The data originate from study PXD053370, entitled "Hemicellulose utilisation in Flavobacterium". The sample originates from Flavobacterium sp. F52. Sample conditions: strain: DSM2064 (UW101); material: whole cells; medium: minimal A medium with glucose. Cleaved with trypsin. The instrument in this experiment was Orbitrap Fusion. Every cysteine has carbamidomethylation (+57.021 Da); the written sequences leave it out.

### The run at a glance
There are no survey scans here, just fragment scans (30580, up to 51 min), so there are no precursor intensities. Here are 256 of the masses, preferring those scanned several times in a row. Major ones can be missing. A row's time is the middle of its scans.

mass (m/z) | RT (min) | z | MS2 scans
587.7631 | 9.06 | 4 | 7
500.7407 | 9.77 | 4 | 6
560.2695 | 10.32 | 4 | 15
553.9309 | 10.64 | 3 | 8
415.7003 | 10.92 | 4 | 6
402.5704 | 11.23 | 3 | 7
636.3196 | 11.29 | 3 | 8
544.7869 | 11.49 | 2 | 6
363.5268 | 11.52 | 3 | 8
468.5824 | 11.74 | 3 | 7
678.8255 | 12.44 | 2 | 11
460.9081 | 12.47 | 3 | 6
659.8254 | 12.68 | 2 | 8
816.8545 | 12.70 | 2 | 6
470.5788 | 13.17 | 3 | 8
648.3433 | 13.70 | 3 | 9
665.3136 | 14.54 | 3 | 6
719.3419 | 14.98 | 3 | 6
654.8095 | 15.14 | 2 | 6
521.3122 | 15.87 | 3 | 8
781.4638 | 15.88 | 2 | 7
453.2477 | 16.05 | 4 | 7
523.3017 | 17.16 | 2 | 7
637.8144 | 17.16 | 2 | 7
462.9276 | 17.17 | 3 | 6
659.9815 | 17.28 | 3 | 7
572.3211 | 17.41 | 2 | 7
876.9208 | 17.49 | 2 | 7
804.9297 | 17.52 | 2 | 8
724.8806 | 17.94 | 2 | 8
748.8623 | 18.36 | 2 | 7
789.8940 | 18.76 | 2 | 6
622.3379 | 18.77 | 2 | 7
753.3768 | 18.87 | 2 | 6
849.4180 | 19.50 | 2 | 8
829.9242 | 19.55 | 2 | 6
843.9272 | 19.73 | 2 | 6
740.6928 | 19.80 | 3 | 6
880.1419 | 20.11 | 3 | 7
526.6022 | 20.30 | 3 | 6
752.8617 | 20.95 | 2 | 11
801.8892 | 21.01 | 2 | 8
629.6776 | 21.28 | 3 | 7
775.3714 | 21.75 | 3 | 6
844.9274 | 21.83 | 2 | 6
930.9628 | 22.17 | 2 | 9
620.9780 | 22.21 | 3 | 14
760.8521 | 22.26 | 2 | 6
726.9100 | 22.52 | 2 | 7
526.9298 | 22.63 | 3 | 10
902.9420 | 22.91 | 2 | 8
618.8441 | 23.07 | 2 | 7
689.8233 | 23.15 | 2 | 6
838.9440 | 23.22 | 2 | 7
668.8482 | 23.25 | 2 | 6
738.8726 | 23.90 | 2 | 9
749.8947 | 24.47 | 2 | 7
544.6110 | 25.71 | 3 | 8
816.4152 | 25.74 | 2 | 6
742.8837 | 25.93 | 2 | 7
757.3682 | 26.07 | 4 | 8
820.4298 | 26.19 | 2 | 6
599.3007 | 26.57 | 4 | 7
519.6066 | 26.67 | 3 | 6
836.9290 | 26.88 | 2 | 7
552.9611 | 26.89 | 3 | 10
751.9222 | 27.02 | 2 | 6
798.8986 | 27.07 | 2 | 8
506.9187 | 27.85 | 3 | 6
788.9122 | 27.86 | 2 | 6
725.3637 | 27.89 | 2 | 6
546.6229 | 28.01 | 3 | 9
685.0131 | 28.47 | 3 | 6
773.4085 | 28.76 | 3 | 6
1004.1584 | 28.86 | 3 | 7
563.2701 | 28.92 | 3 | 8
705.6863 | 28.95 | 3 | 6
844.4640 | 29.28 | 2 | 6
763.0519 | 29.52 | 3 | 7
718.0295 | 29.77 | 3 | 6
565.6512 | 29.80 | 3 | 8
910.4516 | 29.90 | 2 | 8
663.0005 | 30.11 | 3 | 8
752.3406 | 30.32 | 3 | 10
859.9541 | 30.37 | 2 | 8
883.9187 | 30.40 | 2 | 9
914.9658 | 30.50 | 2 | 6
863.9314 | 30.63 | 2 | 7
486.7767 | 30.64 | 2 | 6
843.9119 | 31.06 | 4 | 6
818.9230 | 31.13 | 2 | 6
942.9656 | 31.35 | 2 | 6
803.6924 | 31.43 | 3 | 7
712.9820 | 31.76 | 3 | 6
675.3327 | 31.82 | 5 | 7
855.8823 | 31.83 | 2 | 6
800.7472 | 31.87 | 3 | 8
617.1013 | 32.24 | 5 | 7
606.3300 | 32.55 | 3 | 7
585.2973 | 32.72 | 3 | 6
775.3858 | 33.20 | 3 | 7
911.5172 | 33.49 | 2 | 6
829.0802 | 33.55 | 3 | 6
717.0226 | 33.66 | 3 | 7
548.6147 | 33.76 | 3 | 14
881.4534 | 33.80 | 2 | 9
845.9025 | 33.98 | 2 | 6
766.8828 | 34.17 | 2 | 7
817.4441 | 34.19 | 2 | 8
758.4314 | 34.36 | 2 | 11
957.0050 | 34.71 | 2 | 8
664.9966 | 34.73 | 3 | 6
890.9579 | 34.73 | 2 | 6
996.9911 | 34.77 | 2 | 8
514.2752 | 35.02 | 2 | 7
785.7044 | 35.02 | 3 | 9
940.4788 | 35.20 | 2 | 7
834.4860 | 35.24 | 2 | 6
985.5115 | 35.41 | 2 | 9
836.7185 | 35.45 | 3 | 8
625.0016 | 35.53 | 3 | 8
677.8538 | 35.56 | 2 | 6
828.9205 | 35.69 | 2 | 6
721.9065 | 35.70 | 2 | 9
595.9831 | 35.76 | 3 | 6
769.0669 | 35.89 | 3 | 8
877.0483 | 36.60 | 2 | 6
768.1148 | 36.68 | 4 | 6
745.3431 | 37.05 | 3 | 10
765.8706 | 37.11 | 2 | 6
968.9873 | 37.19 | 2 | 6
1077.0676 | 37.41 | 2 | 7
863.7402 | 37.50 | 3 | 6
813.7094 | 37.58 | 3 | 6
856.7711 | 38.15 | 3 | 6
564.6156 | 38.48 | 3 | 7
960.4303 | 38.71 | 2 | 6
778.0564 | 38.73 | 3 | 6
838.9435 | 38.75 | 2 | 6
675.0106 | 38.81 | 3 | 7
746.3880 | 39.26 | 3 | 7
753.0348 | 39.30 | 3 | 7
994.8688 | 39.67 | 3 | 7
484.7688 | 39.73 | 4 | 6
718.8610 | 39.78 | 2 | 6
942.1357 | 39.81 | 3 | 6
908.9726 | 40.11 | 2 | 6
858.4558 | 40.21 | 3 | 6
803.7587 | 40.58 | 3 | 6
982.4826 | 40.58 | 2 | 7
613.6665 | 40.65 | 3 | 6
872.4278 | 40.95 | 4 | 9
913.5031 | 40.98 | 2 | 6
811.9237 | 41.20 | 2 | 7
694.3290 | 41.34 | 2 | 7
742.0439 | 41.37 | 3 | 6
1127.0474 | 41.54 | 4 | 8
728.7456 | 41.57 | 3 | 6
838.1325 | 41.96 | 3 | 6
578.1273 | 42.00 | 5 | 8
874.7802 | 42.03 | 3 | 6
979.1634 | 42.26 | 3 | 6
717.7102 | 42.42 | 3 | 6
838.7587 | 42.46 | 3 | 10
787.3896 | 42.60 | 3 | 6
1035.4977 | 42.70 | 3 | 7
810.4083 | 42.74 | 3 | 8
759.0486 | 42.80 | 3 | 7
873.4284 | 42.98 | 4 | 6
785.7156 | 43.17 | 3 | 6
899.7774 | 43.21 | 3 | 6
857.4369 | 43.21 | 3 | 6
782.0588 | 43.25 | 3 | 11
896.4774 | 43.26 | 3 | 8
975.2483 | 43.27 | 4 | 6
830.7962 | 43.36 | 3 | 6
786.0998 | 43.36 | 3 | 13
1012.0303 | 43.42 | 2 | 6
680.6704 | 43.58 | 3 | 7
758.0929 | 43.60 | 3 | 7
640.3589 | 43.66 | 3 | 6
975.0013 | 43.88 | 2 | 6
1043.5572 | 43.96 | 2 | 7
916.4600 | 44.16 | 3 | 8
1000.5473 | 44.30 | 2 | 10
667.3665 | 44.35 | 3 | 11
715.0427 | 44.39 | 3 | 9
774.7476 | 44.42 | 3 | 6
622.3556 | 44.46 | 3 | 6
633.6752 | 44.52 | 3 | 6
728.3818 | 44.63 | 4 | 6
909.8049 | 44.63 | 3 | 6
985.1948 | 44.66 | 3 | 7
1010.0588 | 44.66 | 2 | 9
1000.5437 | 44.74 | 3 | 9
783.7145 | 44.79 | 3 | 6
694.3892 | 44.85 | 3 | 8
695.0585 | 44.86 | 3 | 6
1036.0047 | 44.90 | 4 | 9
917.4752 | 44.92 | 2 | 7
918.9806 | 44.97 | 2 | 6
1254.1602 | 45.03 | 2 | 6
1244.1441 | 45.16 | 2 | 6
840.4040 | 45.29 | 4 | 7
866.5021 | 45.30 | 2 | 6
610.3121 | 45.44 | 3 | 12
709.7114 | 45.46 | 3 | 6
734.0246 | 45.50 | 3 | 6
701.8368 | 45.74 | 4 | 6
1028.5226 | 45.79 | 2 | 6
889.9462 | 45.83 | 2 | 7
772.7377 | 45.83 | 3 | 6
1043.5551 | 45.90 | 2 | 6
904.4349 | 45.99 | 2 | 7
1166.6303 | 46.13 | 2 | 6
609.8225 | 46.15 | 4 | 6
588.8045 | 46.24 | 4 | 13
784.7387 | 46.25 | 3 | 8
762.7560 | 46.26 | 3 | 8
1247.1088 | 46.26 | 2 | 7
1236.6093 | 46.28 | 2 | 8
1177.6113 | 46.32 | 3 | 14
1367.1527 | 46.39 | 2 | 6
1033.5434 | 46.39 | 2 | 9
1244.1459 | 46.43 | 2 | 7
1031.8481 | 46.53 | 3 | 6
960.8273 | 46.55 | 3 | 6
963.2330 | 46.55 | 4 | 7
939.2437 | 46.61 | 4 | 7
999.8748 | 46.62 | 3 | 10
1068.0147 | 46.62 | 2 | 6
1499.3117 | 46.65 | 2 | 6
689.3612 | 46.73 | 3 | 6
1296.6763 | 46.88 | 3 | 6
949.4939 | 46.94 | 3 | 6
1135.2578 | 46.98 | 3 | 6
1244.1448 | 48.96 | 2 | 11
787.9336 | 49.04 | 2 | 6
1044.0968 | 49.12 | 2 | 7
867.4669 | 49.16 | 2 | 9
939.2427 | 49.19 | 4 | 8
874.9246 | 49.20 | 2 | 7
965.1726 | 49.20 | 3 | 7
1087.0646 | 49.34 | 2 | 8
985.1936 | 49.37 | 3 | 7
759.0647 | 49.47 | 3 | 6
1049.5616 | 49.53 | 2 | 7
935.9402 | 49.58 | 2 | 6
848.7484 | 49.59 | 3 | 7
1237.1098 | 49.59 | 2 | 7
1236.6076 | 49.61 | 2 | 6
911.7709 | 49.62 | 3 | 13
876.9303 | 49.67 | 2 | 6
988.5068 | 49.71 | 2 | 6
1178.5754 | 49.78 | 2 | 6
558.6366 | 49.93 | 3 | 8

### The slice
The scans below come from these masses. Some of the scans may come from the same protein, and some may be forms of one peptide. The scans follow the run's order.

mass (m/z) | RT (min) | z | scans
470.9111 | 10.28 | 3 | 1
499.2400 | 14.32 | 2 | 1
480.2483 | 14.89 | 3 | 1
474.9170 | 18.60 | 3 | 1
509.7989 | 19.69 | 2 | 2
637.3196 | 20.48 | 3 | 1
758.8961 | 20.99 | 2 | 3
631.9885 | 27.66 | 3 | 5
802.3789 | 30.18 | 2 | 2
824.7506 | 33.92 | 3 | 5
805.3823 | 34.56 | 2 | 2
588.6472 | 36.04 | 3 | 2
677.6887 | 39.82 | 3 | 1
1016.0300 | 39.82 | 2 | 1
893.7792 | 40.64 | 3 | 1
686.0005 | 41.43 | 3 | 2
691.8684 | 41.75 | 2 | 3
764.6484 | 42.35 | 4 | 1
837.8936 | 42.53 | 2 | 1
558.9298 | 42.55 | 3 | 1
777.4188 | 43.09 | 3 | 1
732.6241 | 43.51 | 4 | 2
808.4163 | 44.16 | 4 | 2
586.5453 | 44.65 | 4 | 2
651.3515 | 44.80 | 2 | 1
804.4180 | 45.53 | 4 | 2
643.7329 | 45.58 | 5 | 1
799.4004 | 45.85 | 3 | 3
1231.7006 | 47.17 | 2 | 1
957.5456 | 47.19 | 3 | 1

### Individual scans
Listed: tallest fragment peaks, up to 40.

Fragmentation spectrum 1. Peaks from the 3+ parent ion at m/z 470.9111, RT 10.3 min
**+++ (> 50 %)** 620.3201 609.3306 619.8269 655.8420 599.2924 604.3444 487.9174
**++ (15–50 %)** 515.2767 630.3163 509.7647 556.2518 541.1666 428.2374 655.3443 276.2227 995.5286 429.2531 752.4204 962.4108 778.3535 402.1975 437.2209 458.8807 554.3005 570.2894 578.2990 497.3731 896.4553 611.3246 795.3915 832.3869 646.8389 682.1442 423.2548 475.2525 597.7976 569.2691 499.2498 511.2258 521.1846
Plausible peptides:
- TADKVTGEYNGKK	almost certain, 99%
Explained peaks:
mz,ion
609.33,y5
795.39,y7
896.46,y8
995.53,y9
619.83,y11^2+
655.34,y12^2+
515.28,b5
429.25,y4-NH3
646.84,y12-NH3^2+
599.29,b6-NH3
655.84,y12^2+ iso1

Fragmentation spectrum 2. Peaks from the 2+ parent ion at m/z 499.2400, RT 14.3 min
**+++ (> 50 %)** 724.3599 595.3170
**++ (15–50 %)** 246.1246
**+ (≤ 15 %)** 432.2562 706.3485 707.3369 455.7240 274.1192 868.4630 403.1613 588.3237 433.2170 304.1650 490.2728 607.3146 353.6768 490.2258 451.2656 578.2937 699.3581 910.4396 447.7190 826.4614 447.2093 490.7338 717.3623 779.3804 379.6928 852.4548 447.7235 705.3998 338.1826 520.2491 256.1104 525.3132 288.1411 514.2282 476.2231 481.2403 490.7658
Plausible peptides:
- SWEYKER	almost certain, 99%
Explained peaks:
mz,ion
304.17,y2
432.26,y3
595.32,y4
724.36,y5
910.44,y6
455.72,y6^2+
274.12,b2
403.16,b3
578.29,y4-NH3
706.35,y5-H2O
707.34,y5-NH3
353.68,y5-H2O^2+
447.21,y6-NH3^2+
256.11,b2-H2O
246.12,a2
490.73,precursor-NH3^2+

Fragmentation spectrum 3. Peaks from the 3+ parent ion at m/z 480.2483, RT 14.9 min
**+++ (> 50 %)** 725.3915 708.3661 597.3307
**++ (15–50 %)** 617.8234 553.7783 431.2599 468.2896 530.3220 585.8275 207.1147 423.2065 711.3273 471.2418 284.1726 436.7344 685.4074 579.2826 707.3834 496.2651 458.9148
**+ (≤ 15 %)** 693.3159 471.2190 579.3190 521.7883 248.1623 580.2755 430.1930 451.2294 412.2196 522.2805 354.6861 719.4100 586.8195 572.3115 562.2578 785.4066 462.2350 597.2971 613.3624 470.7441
Plausible peptides:
- GFKDDKAM(+15.99)VGGLGK	highly likely, 90%
Explained peaks:
mz,ion
431.26,y5
530.32,y6
496.27,y10^2+
553.78,y11^2+
617.82,y12^2+
412.22,y12^3+
613.36,y7-CH4SO
585.83,y12-CH4SO^2+
458.91,precursor-CH4SO^3+

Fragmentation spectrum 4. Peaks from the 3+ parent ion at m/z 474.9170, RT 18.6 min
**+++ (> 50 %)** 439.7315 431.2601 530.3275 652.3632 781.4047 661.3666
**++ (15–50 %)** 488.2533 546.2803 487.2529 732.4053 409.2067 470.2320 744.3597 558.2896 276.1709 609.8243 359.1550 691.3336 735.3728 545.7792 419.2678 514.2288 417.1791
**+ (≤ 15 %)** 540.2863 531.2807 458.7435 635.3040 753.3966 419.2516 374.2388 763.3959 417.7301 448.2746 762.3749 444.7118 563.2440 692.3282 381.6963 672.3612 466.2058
Relative to scan 3, the neutral mass is about 15.99 Da lighter. Recurring here: that scan's y5 and y6. Shifted by that mass, divided by the ion's charge: scan 3's y11^2+ to 545.78, y12^2+ to 609.82.
Plausible peptides:
- GFKDDKAMVGGLGK	almost certain, 99%
Explained peaks:
mz,ion
374.24,y4
431.26,y5
530.33,y6
661.37,y7
732.41,y8
545.78,y11^2+
609.82,y12^2+
563.24,b5
691.33,b6
762.37,b7
744.36,b7-H2O
359.16,int KDD
487.25,int KDDK

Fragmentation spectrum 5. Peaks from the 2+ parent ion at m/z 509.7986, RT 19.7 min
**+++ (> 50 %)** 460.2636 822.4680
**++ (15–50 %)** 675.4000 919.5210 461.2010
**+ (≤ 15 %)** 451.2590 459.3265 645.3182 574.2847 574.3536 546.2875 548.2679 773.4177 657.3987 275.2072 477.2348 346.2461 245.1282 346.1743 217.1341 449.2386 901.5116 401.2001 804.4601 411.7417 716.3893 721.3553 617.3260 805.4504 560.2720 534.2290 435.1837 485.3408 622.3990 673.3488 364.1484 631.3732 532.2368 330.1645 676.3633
Plausible peptides:
- VPFTDIAKK	almost certain, 99%
Explained peaks:
mz,ion
275.21,y2
346.25,y3
459.33,y4
574.35,y5
675.40,y6
822.47,y7
411.74,y7^2+
919.52,y8
460.26,y8^2+
560.27,b5
673.35,b6
804.46,y7-H2O
901.51,y8-H2O
451.26,y8-H2O^2+
217.13,int PF-CO
245.13,int PF
330.16,int TDI
346.17,int PFT
364.15,int FTD
401.20,int TDIA
461.20,int PFTD
477.23,int FTDI
574.28,int PFTDI
645.32,int PFTDIA

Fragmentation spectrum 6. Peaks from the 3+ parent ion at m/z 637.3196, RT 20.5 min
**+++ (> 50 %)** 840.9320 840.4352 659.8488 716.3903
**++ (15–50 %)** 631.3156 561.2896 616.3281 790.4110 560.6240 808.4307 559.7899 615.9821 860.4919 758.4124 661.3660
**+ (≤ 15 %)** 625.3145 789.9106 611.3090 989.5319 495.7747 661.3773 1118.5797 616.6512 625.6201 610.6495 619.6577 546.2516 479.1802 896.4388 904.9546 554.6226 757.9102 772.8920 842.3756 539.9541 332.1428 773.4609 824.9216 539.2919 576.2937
Plausible peptides:
- TETM(+15.99)ISLEESINDKKR	almost certain, 99%
Explained peaks:
mz,ion
773.46,y6
860.49,y7
989.53,y8
1118.58,y9
559.79,y9^2+
616.33,y10^2+
659.85,y11^2+
716.39,y12^2+
789.91,y13^2+
840.44,y14^2+
560.62,y14^3+
904.95,y15^2+
332.14,b3
479.18,b4
757.91,y13-CH4SO^2+
808.43,y14-CH4SO^2+
896.44,y15-NH3^2+
631.32,precursor-H2O^3+
840.93,y14^2+ iso1

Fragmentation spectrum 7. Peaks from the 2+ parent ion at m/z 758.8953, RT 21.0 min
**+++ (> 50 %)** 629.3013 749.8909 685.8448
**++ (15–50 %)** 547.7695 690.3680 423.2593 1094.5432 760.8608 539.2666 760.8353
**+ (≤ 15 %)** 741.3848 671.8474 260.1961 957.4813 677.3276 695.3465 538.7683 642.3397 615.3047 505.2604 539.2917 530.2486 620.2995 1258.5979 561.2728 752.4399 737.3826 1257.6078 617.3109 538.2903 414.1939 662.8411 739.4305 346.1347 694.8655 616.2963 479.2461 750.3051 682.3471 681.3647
Plausible peptides:
- HPNRPYTLDYIK	almost certain, 99%
Explained peaks:
mz,ion
260.20,y2
423.26,y3
538.29,y4
690.37,y11^2+
505.26,b4
1094.54,b9
547.77,b9^2+
1257.61,b10
629.30,b10^2+
685.84,b11^2+
681.36,y11-H2O^2+
538.77,b9-H2O^2+
539.27,b9-NH3^2+
620.30,b10-H2O^2+
677.33,b11-NH3^2+
749.89,precursor-H2O^2+

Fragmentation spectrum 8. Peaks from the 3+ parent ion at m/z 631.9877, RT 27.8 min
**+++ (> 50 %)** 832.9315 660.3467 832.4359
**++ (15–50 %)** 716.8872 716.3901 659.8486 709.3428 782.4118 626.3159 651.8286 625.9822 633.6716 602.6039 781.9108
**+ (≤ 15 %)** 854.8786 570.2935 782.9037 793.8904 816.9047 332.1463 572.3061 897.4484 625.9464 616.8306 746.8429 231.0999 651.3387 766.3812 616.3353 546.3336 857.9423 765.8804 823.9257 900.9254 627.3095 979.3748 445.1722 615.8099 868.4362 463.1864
Compared with scan 6, the neutral mass is about 16.00 Da lighter. Recurring here: scan 6's b3, y10^2+, y11^2+ and y12^2+. Shifted by that mass, divided by the ion's charge: scan 6's b4 to 463.19, y13^2+ to 781.91, y14^2+ to 832.44.
Plausible peptides:
- TETMISLEESINDKKR	highly likely, 90%
Explained peaks:
mz,ion
546.33,y4
616.34,y10^2+
659.85,y11^2+
716.39,y12^2+
781.91,y13^2+
832.44,y14^2+
231.10,b2
332.15,b3
463.19,b4
651.34,y11-NH3^2+
823.93,y14-NH3^2+
445.17,b4-H2O
625.98,precursor-H2O^3+
626.32,precursor-NH3^3+
660.35,y11^2+ iso1
716.89,y12^2+ iso1
782.41,y13^2+ iso1
832.93,y14^2+ iso1

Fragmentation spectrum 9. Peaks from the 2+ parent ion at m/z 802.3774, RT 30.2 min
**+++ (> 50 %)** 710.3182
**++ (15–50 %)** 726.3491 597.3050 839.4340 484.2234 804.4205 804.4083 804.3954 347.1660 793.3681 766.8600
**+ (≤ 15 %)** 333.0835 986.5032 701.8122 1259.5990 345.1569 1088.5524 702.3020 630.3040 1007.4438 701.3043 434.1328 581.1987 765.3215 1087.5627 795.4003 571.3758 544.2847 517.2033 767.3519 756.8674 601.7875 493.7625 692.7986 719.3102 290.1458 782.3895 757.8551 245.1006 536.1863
Plausible peptides:
- AICGDTFLELHGDR	almost certain, 99%
Explained peaks:
mz,ion
290.15,y2
347.17,y3
484.22,y4
597.31,y5
726.35,y6
839.43,y7
986.50,y8
493.76,y8^2+
1087.56,y9
544.28,y9^2+
601.79,y10^2+
1259.60,y11
630.30,y11^2+
710.32,y12^2+
766.86,y13^2+
345.16,b3
517.20,b5
765.32,b7
1007.44,b9
701.30,y12-H2O^2+
701.81,y12-NH3^2+
757.86,y13-H2O^2+
793.37,precursor-H2O^2+
333.08,int CGD
434.13,int CGDT

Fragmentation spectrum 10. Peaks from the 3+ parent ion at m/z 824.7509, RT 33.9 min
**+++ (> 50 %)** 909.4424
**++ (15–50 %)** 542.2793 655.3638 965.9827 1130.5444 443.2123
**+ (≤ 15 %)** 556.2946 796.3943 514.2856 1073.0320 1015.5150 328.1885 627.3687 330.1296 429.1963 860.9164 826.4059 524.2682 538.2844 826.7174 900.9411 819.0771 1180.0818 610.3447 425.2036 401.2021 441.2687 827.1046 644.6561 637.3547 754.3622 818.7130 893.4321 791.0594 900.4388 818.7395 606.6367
Plausible peptides:
- LVDDVIPEPLGGAHYDRETTFK	highly likely, 90%
Explained peaks:
mz,ion
796.39,y14^2+
860.92,y15^2+
909.44,y16^2+
965.98,y17^2+
1015.52,y18^2+
1073.03,y19^2+
1130.54,y20^2+
1180.08,y21^2+
328.19,b3
443.21,b4
542.28,b5
655.36,b6
900.44,y16-H2O^2+
425.20,b4-H2O
524.27,b5-H2O
637.35,b6-H2O
514.29,a5
627.37,a6
818.74,precursor-H2O^3+
819.08,precursor-NH3^3+
330.13,int VDD
429.20,int VDDV
900.94,y16-H2O^2+ iso1

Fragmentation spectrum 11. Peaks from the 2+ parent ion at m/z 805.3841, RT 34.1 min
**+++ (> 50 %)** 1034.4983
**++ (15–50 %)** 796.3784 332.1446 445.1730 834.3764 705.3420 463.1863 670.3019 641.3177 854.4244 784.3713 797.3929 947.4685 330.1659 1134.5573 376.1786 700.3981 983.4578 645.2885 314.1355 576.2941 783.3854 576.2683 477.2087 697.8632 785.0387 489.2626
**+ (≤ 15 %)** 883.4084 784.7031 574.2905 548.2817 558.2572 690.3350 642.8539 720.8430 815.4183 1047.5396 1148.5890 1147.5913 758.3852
Compared with scan 8, the neutral mass is about 284.19 Da lighter. Shared peaks include scan 8's b3 and b4. Shifted by that mass, divided by the ion's charge: that scan's y12^2+ to 574.29 (y10^2+ here), y14^2+ to 690.34 (y12^2+ here).
Plausible peptides:
- TETMISLEESINDK	almost certain, 99%
Explained peaks:
mz,ion
376.18,y3
489.26,y4
576.29,y5
705.34,y6
834.38,y7
947.47,y8
1034.50,y9
1147.59,y10
574.29,y10^2+
690.34,y12^2+
332.14,b3
463.19,b4
576.27,b5
314.14,b3-H2O
445.17,b4-H2O
558.26,b5-H2O
645.29,b6-H2O
758.39,b7-H2O
796.38,precursor-H2O^2+
330.17,int SLE
1148.59,y10 iso1

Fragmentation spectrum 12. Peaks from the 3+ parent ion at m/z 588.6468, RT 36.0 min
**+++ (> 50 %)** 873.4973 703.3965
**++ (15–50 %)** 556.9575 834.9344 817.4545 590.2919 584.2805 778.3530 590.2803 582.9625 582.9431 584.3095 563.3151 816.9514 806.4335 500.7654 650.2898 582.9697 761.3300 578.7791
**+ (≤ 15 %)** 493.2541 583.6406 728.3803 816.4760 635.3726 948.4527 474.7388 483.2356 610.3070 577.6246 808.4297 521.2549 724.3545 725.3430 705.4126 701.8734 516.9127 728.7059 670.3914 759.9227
Plausible peptides:
- MNKFEQLGLNESLLK	almost certain, 99%
Explained peaks:
mz,ion
703.40,y6
816.48,y7
873.50,y8
759.92,y13^2+
816.95,y14^2+
521.25,b4
650.29,b5
778.35,b6
948.45,b8
474.74,b8^2+
808.43,y14-NH3^2+
761.33,b6-NH3
493.25,a4
582.97,precursor-NH3^3+

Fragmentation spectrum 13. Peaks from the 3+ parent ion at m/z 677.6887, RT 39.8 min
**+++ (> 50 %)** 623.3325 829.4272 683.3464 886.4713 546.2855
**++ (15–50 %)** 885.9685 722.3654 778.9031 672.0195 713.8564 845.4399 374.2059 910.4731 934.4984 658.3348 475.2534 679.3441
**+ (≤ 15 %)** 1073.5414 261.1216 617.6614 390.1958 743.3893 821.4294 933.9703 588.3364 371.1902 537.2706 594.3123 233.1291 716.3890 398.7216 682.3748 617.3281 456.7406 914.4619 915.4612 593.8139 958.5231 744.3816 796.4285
Plausible peptides:
- YPITIQELYNIHGVGEGK	about even, 50%
- YPITLQELYNIHGVGEGK	about even, 50%
The I/L forms fit the peaks equally well.
Explained peaks, assuming the first:
mz,ion
390.20,y4
546.29,y6
683.35,y7
796.43,y8
398.72,y8^2+
910.47,y9
1073.54,y10
537.27,y10^2+
593.81,y11^2+
658.33,y12^2+
722.37,y13^2+
778.90,y14^2+
829.43,y15^2+
885.97,y16^2+
934.50,y17^2+
623.33,y17^3+
261.12,b2
374.21,b3
475.25,b4
588.34,b5
716.39,b6
845.44,b7
958.52,b8
743.39,b12^2+
821.43,b14^2+
914.46,b16^2+
713.86,y13-NH3^2+
933.97,b17-H2O^2+
233.13,a2
672.02,precursor-NH3^3+
371.19,int IQE
682.37,int PITIQE
594.31,y11^2+ iso1
886.47,y16^2+ iso1

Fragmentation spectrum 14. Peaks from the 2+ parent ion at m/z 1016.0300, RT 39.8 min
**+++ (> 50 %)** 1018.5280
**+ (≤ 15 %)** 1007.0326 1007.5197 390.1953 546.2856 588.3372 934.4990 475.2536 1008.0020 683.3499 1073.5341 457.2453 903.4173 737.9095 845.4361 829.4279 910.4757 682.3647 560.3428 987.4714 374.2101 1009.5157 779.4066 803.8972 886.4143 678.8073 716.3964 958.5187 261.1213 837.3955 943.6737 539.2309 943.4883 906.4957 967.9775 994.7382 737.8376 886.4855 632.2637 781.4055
Plausible peptides:
- YPITIQELYNIHGVGEGK	about even, 50%
- YPITLQELYNIHGVGEGK	about even, 50%
The I/L forms fit the peaks equally well.
Explained peaks, assuming the first:
mz,ion
390.20,y4
546.29,y6
683.35,y7
910.48,y9
1073.53,y10
829.43,y15^2+
934.50,y17^2+
261.12,b2
374.21,b3
475.25,b4
588.34,b5
716.40,b6
845.44,b7
958.52,b8
779.41,y8-NH3
457.25,b4-H2O
560.34,a5
1007.03,precursor-H2O^2+
1007.52,precursor-NH3^2+

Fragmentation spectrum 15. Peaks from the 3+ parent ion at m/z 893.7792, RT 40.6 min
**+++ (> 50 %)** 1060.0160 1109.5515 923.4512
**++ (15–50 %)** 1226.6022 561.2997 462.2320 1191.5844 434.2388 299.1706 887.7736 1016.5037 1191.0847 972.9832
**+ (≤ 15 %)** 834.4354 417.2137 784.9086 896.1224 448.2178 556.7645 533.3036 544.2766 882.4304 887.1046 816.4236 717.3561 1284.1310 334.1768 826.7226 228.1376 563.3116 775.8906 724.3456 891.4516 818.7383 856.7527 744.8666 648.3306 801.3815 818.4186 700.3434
Plausible peptides:
- INAYVSSVGPIHLDTPYQDLDFSK	highly likely, 90%
Explained peaks:
mz,ion
724.35,y6
556.76,y9^2+
923.45,y16^2+
972.98,y17^2+
1016.50,y18^2+
1060.02,y19^2+
1109.55,y20^2+
1191.08,y21^2+
1226.60,y22^2+
228.14,b2
299.17,b3
462.23,b4
561.30,b5
648.33,b6
834.44,b8
891.45,b9
544.28,b5-NH3
717.36,b7-H2O
816.42,b8-H2O
775.89,b15-NH3^2+
434.24,a4
533.30,a5
887.77,precursor-H2O^3+
334.18,int AYV
448.22,int NAYV
1191.58,y21^2+ iso1

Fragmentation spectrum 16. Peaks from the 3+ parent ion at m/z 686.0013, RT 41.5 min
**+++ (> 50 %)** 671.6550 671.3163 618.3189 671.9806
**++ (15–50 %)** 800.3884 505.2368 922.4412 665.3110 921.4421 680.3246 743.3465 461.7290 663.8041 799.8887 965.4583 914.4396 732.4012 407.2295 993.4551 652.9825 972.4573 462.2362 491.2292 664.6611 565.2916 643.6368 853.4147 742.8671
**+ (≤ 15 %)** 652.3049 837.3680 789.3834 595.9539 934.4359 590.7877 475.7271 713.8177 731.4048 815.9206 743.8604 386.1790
Plausible peptides:
- LDEVDHQILDM(+15.99)LIDNTR	almost certain, 99%
Explained peaks:
mz,ion
505.24,y4
618.32,y5
731.40,y6
993.46,y8
742.87,y12^2+
800.39,y13^2+
914.44,y15^2+
837.37,b7
475.73,b8^2+
680.32,precursor-NH3^3+

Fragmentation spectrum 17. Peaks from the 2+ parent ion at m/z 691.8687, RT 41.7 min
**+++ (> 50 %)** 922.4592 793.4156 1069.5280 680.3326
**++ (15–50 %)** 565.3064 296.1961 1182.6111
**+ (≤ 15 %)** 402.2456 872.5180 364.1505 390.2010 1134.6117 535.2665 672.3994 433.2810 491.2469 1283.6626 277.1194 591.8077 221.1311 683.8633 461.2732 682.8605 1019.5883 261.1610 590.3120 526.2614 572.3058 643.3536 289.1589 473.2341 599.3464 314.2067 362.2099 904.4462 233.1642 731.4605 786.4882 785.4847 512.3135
Plausible peptides:
- VTLFELDYLNR	almost certain, 99%
Explained peaks:
mz,ion
289.16,y2
402.25,y3
565.31,y4
680.33,y5
793.42,y6
922.46,y7
1069.53,y8
535.27,y8^2+
1182.61,y9
591.81,y9^2+
1283.66,y10
314.21,b3
461.27,b4
590.31,b5
904.45,y7-H2O
526.26,y8-H2O^2+
296.20,b3-H2O
572.31,b5-H2O
433.28,a4
682.86,precursor-H2O^2+
277.12,int FE
390.20,int LFE
491.25,int TLFE
Probably mixed in: TFDFSLNAGLGLK (2+, m/z 691.87): b3 364.15, y7 672.40, y8 785.48, y9 872.52, y10 1019.59, y11 1134.61

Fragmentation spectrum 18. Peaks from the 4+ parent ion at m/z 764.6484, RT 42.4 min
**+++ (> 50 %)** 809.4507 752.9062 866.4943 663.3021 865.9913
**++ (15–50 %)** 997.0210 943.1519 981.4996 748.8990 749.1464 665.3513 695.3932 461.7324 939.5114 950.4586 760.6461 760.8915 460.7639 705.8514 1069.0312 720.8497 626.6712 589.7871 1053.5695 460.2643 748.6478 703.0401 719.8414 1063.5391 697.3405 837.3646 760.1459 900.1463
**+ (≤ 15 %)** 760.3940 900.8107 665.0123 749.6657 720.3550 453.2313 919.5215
Plausible peptides:
- LDEVDHQILDM(+15.99)LIDNTRVPFTDIAKK	highly likely, 90%
Explained peaks:
mz,ion
919.52,y8
460.26,y8^2+
695.39,y12^2+
752.91,y13^2+
809.45,y14^2+
865.99,y15^2+
939.51,y16^2+
626.67,y16^3+
997.02,y17^2+
665.01,y17^3+
1053.57,y18^2+
900.15,y23^3+
943.15,y24^3+
981.50,y25^3+
837.36,b7
950.46,b8
1063.54,b9
589.79,b10^2+
663.30,b11^2+
719.84,b12^2+
1069.03,b18^2+
748.65,precursor-CH4SO^4+
760.15,precursor-H2O^4+
760.39,precursor-NH3^4+
460.76,y8^2+ iso1
665.35,y17^3+ iso1
748.90,precursor-CH4SO^4+ iso1
749.15,precursor-CH4SO^4+ iso2
760.65,precursor-NH3^4+ iso1
760.89,precursor-NH3^4+ iso2
866.49,y15^2+ iso1

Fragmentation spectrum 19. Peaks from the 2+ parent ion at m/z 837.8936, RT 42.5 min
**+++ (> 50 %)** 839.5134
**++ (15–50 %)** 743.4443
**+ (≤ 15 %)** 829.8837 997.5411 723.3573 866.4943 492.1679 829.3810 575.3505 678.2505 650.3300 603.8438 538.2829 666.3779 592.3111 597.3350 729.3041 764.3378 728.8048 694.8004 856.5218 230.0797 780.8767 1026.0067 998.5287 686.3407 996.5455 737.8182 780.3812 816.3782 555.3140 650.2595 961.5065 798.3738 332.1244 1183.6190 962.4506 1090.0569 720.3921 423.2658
Plausible peptides:
- DNFDWMSLKDYLK	almost certain, 99%
Explained peaks:
mz,ion
423.27,y3
538.28,y4
666.38,y5
866.49,y7
997.54,y8
1183.62,y9
592.31,y9^2+
723.36,y11^2+
780.38,y12^2+
230.08,b2
492.17,b4
678.25,b5
650.26,a5
829.38,precursor-NH3^2+
780.88,y12^2+ iso1
829.88,precursor-NH3^2+ iso1

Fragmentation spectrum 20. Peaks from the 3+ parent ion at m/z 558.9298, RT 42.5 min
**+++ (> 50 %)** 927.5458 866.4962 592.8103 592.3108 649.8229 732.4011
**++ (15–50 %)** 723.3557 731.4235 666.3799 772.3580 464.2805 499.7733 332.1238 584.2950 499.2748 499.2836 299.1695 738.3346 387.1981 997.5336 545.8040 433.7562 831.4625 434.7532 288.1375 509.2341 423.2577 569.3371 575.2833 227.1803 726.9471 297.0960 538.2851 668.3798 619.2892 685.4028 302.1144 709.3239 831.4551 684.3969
Same neutral mass as scan 19, at another charge and at about the same time. Recurring here: that scan's y3, y4, y5, y7, y8, y9^2+ and y11^2+.
Plausible peptides:
- DNFDWMSLKDYLK	almost certain, 99%
Explained peaks:
mz,ion
423.26,y3
538.29,y4
666.38,y5
866.50,y7
433.76,y7^2+
997.53,y8
499.27,y8^2+
592.31,y9^2+
649.82,y10^2+
723.36,y11^2+
499.77,y8^2+ iso1
592.81,y9^2+ iso1

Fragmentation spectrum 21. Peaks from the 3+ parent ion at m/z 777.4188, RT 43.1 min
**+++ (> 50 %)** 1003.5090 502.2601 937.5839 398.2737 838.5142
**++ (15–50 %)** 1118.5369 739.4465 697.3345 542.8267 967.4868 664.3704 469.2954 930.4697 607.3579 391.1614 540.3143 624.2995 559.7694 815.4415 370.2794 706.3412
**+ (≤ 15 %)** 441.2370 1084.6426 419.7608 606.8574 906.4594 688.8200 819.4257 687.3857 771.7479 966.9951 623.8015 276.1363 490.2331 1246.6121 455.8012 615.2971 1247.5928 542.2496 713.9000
Plausible peptides:
- KLGVPPFVVFQDPSIEDMALK	about even, 50%
- KLGVPPFVVFQDPSLEDMALK	about even, 50%
The I/L forms fit the peaks equally well.
Explained peaks, assuming the first:
mz,ion
706.34,y6
819.43,y7
906.46,y8
1003.51,y9
502.26,y9^2+
1118.54,y10
559.77,y10^2+
623.80,y11^2+
697.33,y12^2+
967.00,y17^2+
398.27,b4
739.45,b7
838.51,b8
419.76,b8^2+
937.58,b9
469.30,b9^2+
1084.64,b10
542.83,b10^2+
606.86,b11^2+
664.37,b12^2+
688.82,y12-NH3^2+
370.28,a4
771.75,precursor-NH3^3+
391.16,int FQD
540.31,int PPFVV
687.39,int PPFVVF

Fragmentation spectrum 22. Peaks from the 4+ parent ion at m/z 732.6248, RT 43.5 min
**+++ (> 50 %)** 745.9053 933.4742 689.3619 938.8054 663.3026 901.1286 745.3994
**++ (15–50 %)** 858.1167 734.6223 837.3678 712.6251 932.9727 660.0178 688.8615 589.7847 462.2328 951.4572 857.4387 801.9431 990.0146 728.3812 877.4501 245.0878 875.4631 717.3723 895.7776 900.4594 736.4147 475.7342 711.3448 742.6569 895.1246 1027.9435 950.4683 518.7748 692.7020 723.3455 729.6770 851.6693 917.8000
Relative to scan 18, the neutral mass is about 128.09 Da lighter. The peaks in common include that scan's b7, b8, b10^2+ and b11^2+. Moved by the same mass, divided by the ion's charge: scan 18's y13^2+ to 688.86 (y12^2+ here), y14^2+ to 745.40 (y13^2+ here), y15^2+ to 801.94 (y14^2+ here), y16^2+ to 875.46 (y15^2+ here), y17^2+ to 932.97 (y16^2+ here).
Plausible peptides:
- LDEVDHQILDM(+15.99)LIDNTRVPFTDIAK	highly likely, 90%
Explained peaks:
mz,ion
688.86,y12^2+
745.40,y13^2+
801.94,y14^2+
875.46,y15^2+
932.97,y16^2+
660.02,y17^3+
857.44,y22^3+
900.46,y23^3+
938.81,y24^3+
837.37,b7
950.47,b8
475.73,b8^2+
589.78,b10^2+
663.30,b11^2+
711.34,b12-NH3^2+
933.47,y16^2+ iso1

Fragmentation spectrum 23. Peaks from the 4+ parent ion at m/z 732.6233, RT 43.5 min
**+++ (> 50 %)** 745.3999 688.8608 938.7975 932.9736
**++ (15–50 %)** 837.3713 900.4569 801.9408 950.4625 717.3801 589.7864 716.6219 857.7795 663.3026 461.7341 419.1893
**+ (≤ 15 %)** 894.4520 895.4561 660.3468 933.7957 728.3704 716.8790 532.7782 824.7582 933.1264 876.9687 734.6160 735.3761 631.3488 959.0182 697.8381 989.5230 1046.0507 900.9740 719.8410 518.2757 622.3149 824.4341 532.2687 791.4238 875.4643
Same precursor as scan 22 and at about the same time. Shared peaks include that scan's b11^2+, y12^2+, y13^2+, y14^2+, y15^2+, y16^2+, y23^3+ and y24^3+.
Plausible peptides:
- LDEVDHQILDM(+15.99)LIDNTRVPFTDIAK	almost certain, 99%
Explained peaks:
mz,ion
791.42,y7
631.35,y11^2+
688.86,y12^2+
745.40,y13^2+
801.94,y14^2+
875.46,y15^2+
932.97,y16^2+
622.31,y16^3+
989.52,y17^2+
1046.05,y18^2+
824.43,y21^3+
900.46,y23^3+
938.80,y24^3+
837.37,b7
419.19,b7^2+
950.46,b8
532.27,b9^2+
589.79,b10^2+
663.30,b11^2+
719.84,b12^2+
900.97,y16-CH4SO^2+
716.62,precursor-CH4SO^4+
728.37,precursor-NH3^4+
716.88,precursor-CH4SO^4+ iso1

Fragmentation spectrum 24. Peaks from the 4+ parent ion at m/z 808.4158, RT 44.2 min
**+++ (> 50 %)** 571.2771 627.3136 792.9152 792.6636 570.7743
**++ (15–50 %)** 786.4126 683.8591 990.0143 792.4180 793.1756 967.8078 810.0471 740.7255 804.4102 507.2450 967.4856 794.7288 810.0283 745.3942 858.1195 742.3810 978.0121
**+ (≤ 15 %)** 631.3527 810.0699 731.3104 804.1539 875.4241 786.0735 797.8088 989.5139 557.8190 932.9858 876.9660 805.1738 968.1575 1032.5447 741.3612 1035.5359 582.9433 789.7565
Against scan 22, this peptide measures about 303.16 Da heavier. Recurring here: scan 22's y13^2+ and y16^2+. Moved by the same mass, divided by the ion's charge: scan 22's b8^2+ to 627.31 (b10^2+ here), b10^2+ to 741.36 (b12^2+ here).
Plausible peptides:
- FRLDEVDHQILDM(+15.99)LIDNTRVPFTDIAK	highly likely, 90%
Explained peaks:
mz,ion
631.35,y11^2+
745.39,y13^2+
932.99,y16^2+
989.51,y17^2+
786.07,y20^3+
875.42,b7
570.77,b9^2+
627.31,b10^2+
683.86,b11^2+
741.36,b12^2+
967.49,b24^3+
742.38,b6-H2O
792.42,precursor-CH4SO^4+
804.15,precursor-NH3^4+
786.41,y20^3+ iso1
792.66,precursor-CH4SO^4+ iso1
792.92,precursor-CH4SO^4+ iso2
804.41,precursor-NH3^4+ iso1

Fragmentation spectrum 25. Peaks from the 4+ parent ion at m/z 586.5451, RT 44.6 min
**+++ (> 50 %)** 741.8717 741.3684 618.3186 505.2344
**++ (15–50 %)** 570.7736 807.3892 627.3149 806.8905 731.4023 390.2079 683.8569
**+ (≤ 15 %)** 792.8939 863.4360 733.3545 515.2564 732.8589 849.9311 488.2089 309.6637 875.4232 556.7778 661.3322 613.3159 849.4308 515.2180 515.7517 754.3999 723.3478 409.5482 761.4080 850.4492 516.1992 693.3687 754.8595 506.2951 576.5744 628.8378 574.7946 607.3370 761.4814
Against scan 16, this peptide measures about 287.17 Da heavier. Recurring here: that scan's y4, y5 and y6.
Plausible peptides:
- FRLDEVDHQILDMLIDNTR	almost certain, 99%
Explained peaks:
mz,ion
390.21,y3
505.23,y4
618.32,y5
309.66,y5^2+
731.40,y6
661.33,b5
875.42,b7
570.77,b9^2+
627.31,b10^2+
683.86,b11^2+
741.37,b12^2+
806.89,b13^2+
863.44,b14^2+
488.21,y4-NH3
515.26,b4-NH3
732.86,b12-NH3^2+
733.35,b12-NH3^2+ iso1
741.87,b12^2+ iso1
807.39,b13^2+ iso1

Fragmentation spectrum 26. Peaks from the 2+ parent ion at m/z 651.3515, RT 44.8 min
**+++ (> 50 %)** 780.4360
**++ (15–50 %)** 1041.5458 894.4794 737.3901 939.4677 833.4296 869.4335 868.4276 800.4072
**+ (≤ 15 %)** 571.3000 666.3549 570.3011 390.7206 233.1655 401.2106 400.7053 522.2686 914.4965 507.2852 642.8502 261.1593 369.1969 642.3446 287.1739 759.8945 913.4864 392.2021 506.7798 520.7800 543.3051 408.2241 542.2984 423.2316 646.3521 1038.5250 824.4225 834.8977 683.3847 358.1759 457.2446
Plausible peptides:
- FIFNPIFTFR	almost certain, 99%
Explained peaks:
mz,ion
423.23,y3
570.30,y4
683.38,y5
780.44,y6
390.72,y6^2+
894.48,y7
1041.55,y8
261.16,b2
408.22,b3
522.27,b4
666.35,y5-NH3
233.17,a2
642.34,precursor-H2O^2+
642.85,precursor-H2O^2+ iso1

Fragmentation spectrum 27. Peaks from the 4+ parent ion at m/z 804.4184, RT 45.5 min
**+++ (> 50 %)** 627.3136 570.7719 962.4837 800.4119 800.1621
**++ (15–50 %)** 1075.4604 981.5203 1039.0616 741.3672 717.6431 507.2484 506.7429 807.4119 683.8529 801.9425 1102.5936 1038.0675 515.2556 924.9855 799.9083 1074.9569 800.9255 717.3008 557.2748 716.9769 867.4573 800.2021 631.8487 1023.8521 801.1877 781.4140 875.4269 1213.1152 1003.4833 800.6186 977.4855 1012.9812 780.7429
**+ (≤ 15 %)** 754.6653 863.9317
Compared with scan 24, this peptide measures about 15.99 Da lighter. Recurring here: that scan's b7, b9^2+, b10^2+, b11^2+ and b12^2+. Shifted by that mass, divided by the ion's charge: that scan's y16^2+ to 924.99, y17^2+ to 981.52, y20^3+ to 780.74.
Plausible peptides:
- FRLDEVDHQILDMLIDNTRVPFTDIAK	highly likely, 90%
Explained peaks:
mz,ion
801.94,y14^2+
867.46,y15^2+
924.99,y16^2+
981.52,y17^2+
1038.07,y18^2+
780.74,y20^3+
875.43,b7
506.74,b8^2+
570.77,b9^2+
627.31,b10^2+
683.85,b11^2+
741.37,b12^2+
977.49,b16^2+
515.26,b4-NH3
799.91,precursor-H2O^4+
800.16,precursor-NH3^4+
507.25,b8^2+ iso1
800.41,precursor-NH3^4+ iso1

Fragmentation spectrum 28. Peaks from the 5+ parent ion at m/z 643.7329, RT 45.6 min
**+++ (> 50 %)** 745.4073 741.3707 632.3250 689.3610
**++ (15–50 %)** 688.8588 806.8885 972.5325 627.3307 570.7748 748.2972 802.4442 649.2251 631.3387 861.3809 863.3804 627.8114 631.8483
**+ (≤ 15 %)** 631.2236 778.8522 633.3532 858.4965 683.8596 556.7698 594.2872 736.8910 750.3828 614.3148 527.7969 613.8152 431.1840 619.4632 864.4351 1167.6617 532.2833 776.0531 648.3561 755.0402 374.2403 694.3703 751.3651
The same neutral mass as scan 27, at another charge and at about the same time. Shared peaks include that scan's b9^2+, b11^2+ and b12^2+.
Plausible peptides:
- FRLDEVDHQILDMLIDNTRVPFTDIAK	highly likely, 90%
Explained peaks:
mz,ion
694.37,y6
631.34,y11^2+
688.86,y12^2+
745.41,y13^2+
532.28,b4
570.77,b9^2+
683.86,b11^2+
741.37,b12^2+
806.89,b13^2+
736.89,y13-NH3^2+
972.53,y17-H2O^2+
689.36,y12^2+ iso1
Probably mixed in: SDTDTEVLVNLIEEVQK (3+, m/z 644.66): y3 374.24, y5 632.33, b6 649.23, b7 748.30, b8 861.38

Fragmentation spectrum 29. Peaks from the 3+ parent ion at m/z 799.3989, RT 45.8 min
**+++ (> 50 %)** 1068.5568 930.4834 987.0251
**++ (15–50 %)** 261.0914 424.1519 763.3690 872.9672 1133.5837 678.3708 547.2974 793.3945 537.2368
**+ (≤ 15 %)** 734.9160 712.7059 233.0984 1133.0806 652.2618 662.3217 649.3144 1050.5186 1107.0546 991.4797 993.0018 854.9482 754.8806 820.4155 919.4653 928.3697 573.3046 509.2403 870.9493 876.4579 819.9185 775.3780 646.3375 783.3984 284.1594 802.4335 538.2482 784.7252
Plausible peptides:
- MEYLDFELPIKELEEQLEK	highly likely, 90%
- MEYLDFELPIKELEEQIEK	less likely, 5%
The I/L forms fit the peaks equally well.
Explained peaks, assuming the first:
mz,ion
646.34,y5
775.38,y6
573.30,y9^2+
678.37,y11^2+
734.92,y12^2+
872.97,y14^2+
930.48,y15^2+
987.03,y16^2+
1068.56,y17^2+
712.71,y17^3+
1133.08,y18^2+
261.09,b2
424.15,b3
537.24,b4
652.26,b5
928.37,b7
233.10,a2
509.24,a4
793.39,precursor-H2O^3+
1133.58,y18^2+ iso1

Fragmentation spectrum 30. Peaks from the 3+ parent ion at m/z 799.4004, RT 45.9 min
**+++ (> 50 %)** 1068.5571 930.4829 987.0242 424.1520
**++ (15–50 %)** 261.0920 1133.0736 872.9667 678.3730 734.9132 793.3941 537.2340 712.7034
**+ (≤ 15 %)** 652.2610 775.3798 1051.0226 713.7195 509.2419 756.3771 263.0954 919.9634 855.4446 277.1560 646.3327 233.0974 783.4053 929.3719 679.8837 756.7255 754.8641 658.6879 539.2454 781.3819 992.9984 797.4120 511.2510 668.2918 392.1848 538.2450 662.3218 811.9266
The same precursor as scan 29 and at about the same time. Recurring here: scan 29's y11^2+, y12^2+, y14^2+, y15^2+, y16^2+, y17^2+, y17^3+ and y18^2+.
Plausible peptides:
- MEYLDFELPIKELEEQLEK	highly likely, 90%
- MEYLDFELPIKELEEQIEK	less likely, 5%
The I/L forms fit the peaks equally well.
Explained peaks, assuming the first:
mz,ion
646.33,y5
775.38,y6
678.37,y11^2+
734.91,y12^2+
872.97,y14^2+
930.48,y15^2+
987.02,y16^2+
1068.56,y17^2+
712.70,y17^3+
1133.07,y18^2+
261.09,b2
424.15,b3
537.23,b4
652.26,b5
754.86,b12^2+
233.10,a2
509.24,a4
793.39,precursor-H2O^3+
277.16,int YL
539.25,int YLDF

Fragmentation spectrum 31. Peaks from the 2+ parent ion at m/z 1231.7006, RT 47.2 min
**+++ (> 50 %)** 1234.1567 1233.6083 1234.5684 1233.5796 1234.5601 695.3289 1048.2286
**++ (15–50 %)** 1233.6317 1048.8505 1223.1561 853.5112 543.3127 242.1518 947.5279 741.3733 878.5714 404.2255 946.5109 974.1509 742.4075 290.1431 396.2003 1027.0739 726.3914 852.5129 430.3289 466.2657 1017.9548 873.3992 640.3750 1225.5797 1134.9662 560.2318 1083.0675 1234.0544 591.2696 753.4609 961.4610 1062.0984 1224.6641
Plausible peptides:
- LQVPIITIIVGEGASGGALGIGVGDR	about even, 60%
- another sequence or form	about even, 40%
Explained peaks:
mz,ion
290.14,y2
242.15,b2
878.57,b8
947.53,y21-H2O^2+

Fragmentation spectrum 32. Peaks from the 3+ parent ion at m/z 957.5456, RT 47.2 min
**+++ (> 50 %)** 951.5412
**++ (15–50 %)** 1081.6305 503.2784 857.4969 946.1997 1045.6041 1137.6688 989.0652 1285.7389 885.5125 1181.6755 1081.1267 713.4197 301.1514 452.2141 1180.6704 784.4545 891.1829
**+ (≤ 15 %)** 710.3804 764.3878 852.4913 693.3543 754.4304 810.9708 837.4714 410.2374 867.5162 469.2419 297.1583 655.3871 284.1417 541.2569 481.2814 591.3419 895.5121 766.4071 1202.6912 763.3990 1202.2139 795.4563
Plausible peptides:
- QATPAQIALGWLLAQKPWIAPIPGTTK	almost certain, 99%
Explained peaks:
mz,ion
503.28,y5
713.42,y7
784.45,y8
1180.67,y11
754.43,y14^2+
810.97,y15^2+
867.52,y16^2+
989.07,y18^2+
1045.60,y19^2+
1081.13,y20^2+
1137.67,y21^2+
1285.74,y24^2+
857.50,y24^3+
891.18,y25^3+
301.15,b3
469.24,b5
710.38,b7
452.21,b5-NH3
693.35,b7-NH3
763.40,b8-H2O
764.39,b8-NH3
837.47,b16-NH3^2+
885.51,b17-H2O^2+
410.24,int PAQI
1181.68,y11 iso1

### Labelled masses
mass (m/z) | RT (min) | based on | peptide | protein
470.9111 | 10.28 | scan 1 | TADKVTGEYNGKK | -
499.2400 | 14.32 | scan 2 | SWEYKER | accA
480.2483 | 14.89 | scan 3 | GFKDDKAM(+15.99)VGGLGK | accA
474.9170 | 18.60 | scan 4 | GFKDDKAMVGGLGK | accA
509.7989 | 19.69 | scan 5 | VPFTDIAKK | AsnC family transcriptional regulator (A0A1G5FPL7)
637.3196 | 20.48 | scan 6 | TETM(+15.99)ISLEESINDKKR | AsnC family transcriptional regulator (A0A1G5FPL7)
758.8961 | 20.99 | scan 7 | HPNRPYTLDYIK | accA
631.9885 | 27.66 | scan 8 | TETMISLEESINDKKR | AsnC family transcriptional regulator (A0A1G5FPL7)
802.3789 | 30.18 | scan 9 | AICGDTFLELHGDR | accA
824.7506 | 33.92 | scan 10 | LVDDVIPEPLGGAHYDRETTFK | accA
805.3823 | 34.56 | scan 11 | TETMISLEESINDK | AsnC family transcriptional regulator (A0A1G5FPL7)
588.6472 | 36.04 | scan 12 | MNKFEQLGLNESLLK | RNA helicase (A0A444VUI3)
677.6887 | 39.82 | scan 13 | YPITIQELYNIHGVGEGK (I or L uncertain) | DNA helicase RecQ (A0A444VVT6)
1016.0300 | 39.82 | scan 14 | YPITIQELYNIHGVGEGK (I or L uncertain) | DNA helicase RecQ (A0A444VVT6)
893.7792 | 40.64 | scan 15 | INAYVSSVGPIHLDTPYQDLDFSK | -
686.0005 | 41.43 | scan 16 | LDEVDHQILDM(+15.99)LIDNTR | AsnC family transcriptional regulator (A0A1G5FPL7)
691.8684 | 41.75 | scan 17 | VTLFELDYLNR | -
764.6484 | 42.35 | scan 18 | LDEVDHQILDM(+15.99)LIDNTRVPFTDIAKK | AsnC family transcriptional regulator (A0A1G5FPL7)
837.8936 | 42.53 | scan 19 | DNFDWMSLKDYLK | RNA helicase (A0A444VUI3)
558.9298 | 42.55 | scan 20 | DNFDWMSLKDYLK | RNA helicase (A0A444VUI3)
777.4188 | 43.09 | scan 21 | KLGVPPFVVFQDPSIEDMALK (I or L uncertain) | DNA helicase RecQ (A0A444VVT6)
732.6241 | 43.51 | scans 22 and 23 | LDEVDHQILDM(+15.99)LIDNTRVPFTDIAK | AsnC family transcriptional regulator (A0A1G5FPL7)
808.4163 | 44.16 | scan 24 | FRLDEVDHQILDM(+15.99)LIDNTRVPFTDIAK | AsnC family transcriptional regulator (A0A1G5FPL7)
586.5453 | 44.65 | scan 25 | FRLDEVDHQILDMLIDNTR | AsnC family transcriptional regulator (A0A1G5FPL7)
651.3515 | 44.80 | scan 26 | FIFNPIFTFR | -
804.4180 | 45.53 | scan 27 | FRLDEVDHQILDMLIDNTRVPFTDIAK | AsnC family transcriptional regulator (A0A1G5FPL7)
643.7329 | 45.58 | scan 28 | FRLDEVDHQILDMLIDNTRVPFTDIAK | AsnC family transcriptional regulator (A0A1G5FPL7)
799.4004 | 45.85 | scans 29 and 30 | MEYLDFELPIKELEEQLEK | accA
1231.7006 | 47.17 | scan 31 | LQVPIITIIVGEGASGGALGIGVGDR (uncertain) | accA, if the peptide is right
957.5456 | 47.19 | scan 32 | QATPAQIALGWLLAQKPWIAPIPGTTK | -

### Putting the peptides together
- Scans 2, 3, 4, 7, 9, 10, 29 and 30: 6 peptides of Acetyl-coenzyme A carboxylase carboxyl transferase subunit alpha (accA, A0ABY0M121, Flavobacterium anhuiense). These scans cover residues 1-19, 64-103, 236-242 and 259-280 of its 317 residues. Scan 31 may belong here too.
- Scans 5, 6, 8, 11, 16, 18, 22, 23, 24, 25, 27 and 28: 8 peptides of AsnC family transcriptional regulator (asnC_4, A0A1G5FPL7, Flavobacterium anhuiense). These scans cover residues 4-31 and 135-150 of its 159 residues.
- Scans 12, 19 and 20: 2 peptides of RNA helicase (NU08_3652, A0A444VUI3, Flavobacterium anhuiense). These scans cover residues 1-15 and 472-484 of its 638 residues.
- Scans 13, 14 and 21: 2 peptides of DNA helicase RecQ (NU08_3019, A0A444VVT6, Flavobacterium anhuiense). These scans cover residues 554-592 of its 731 residues.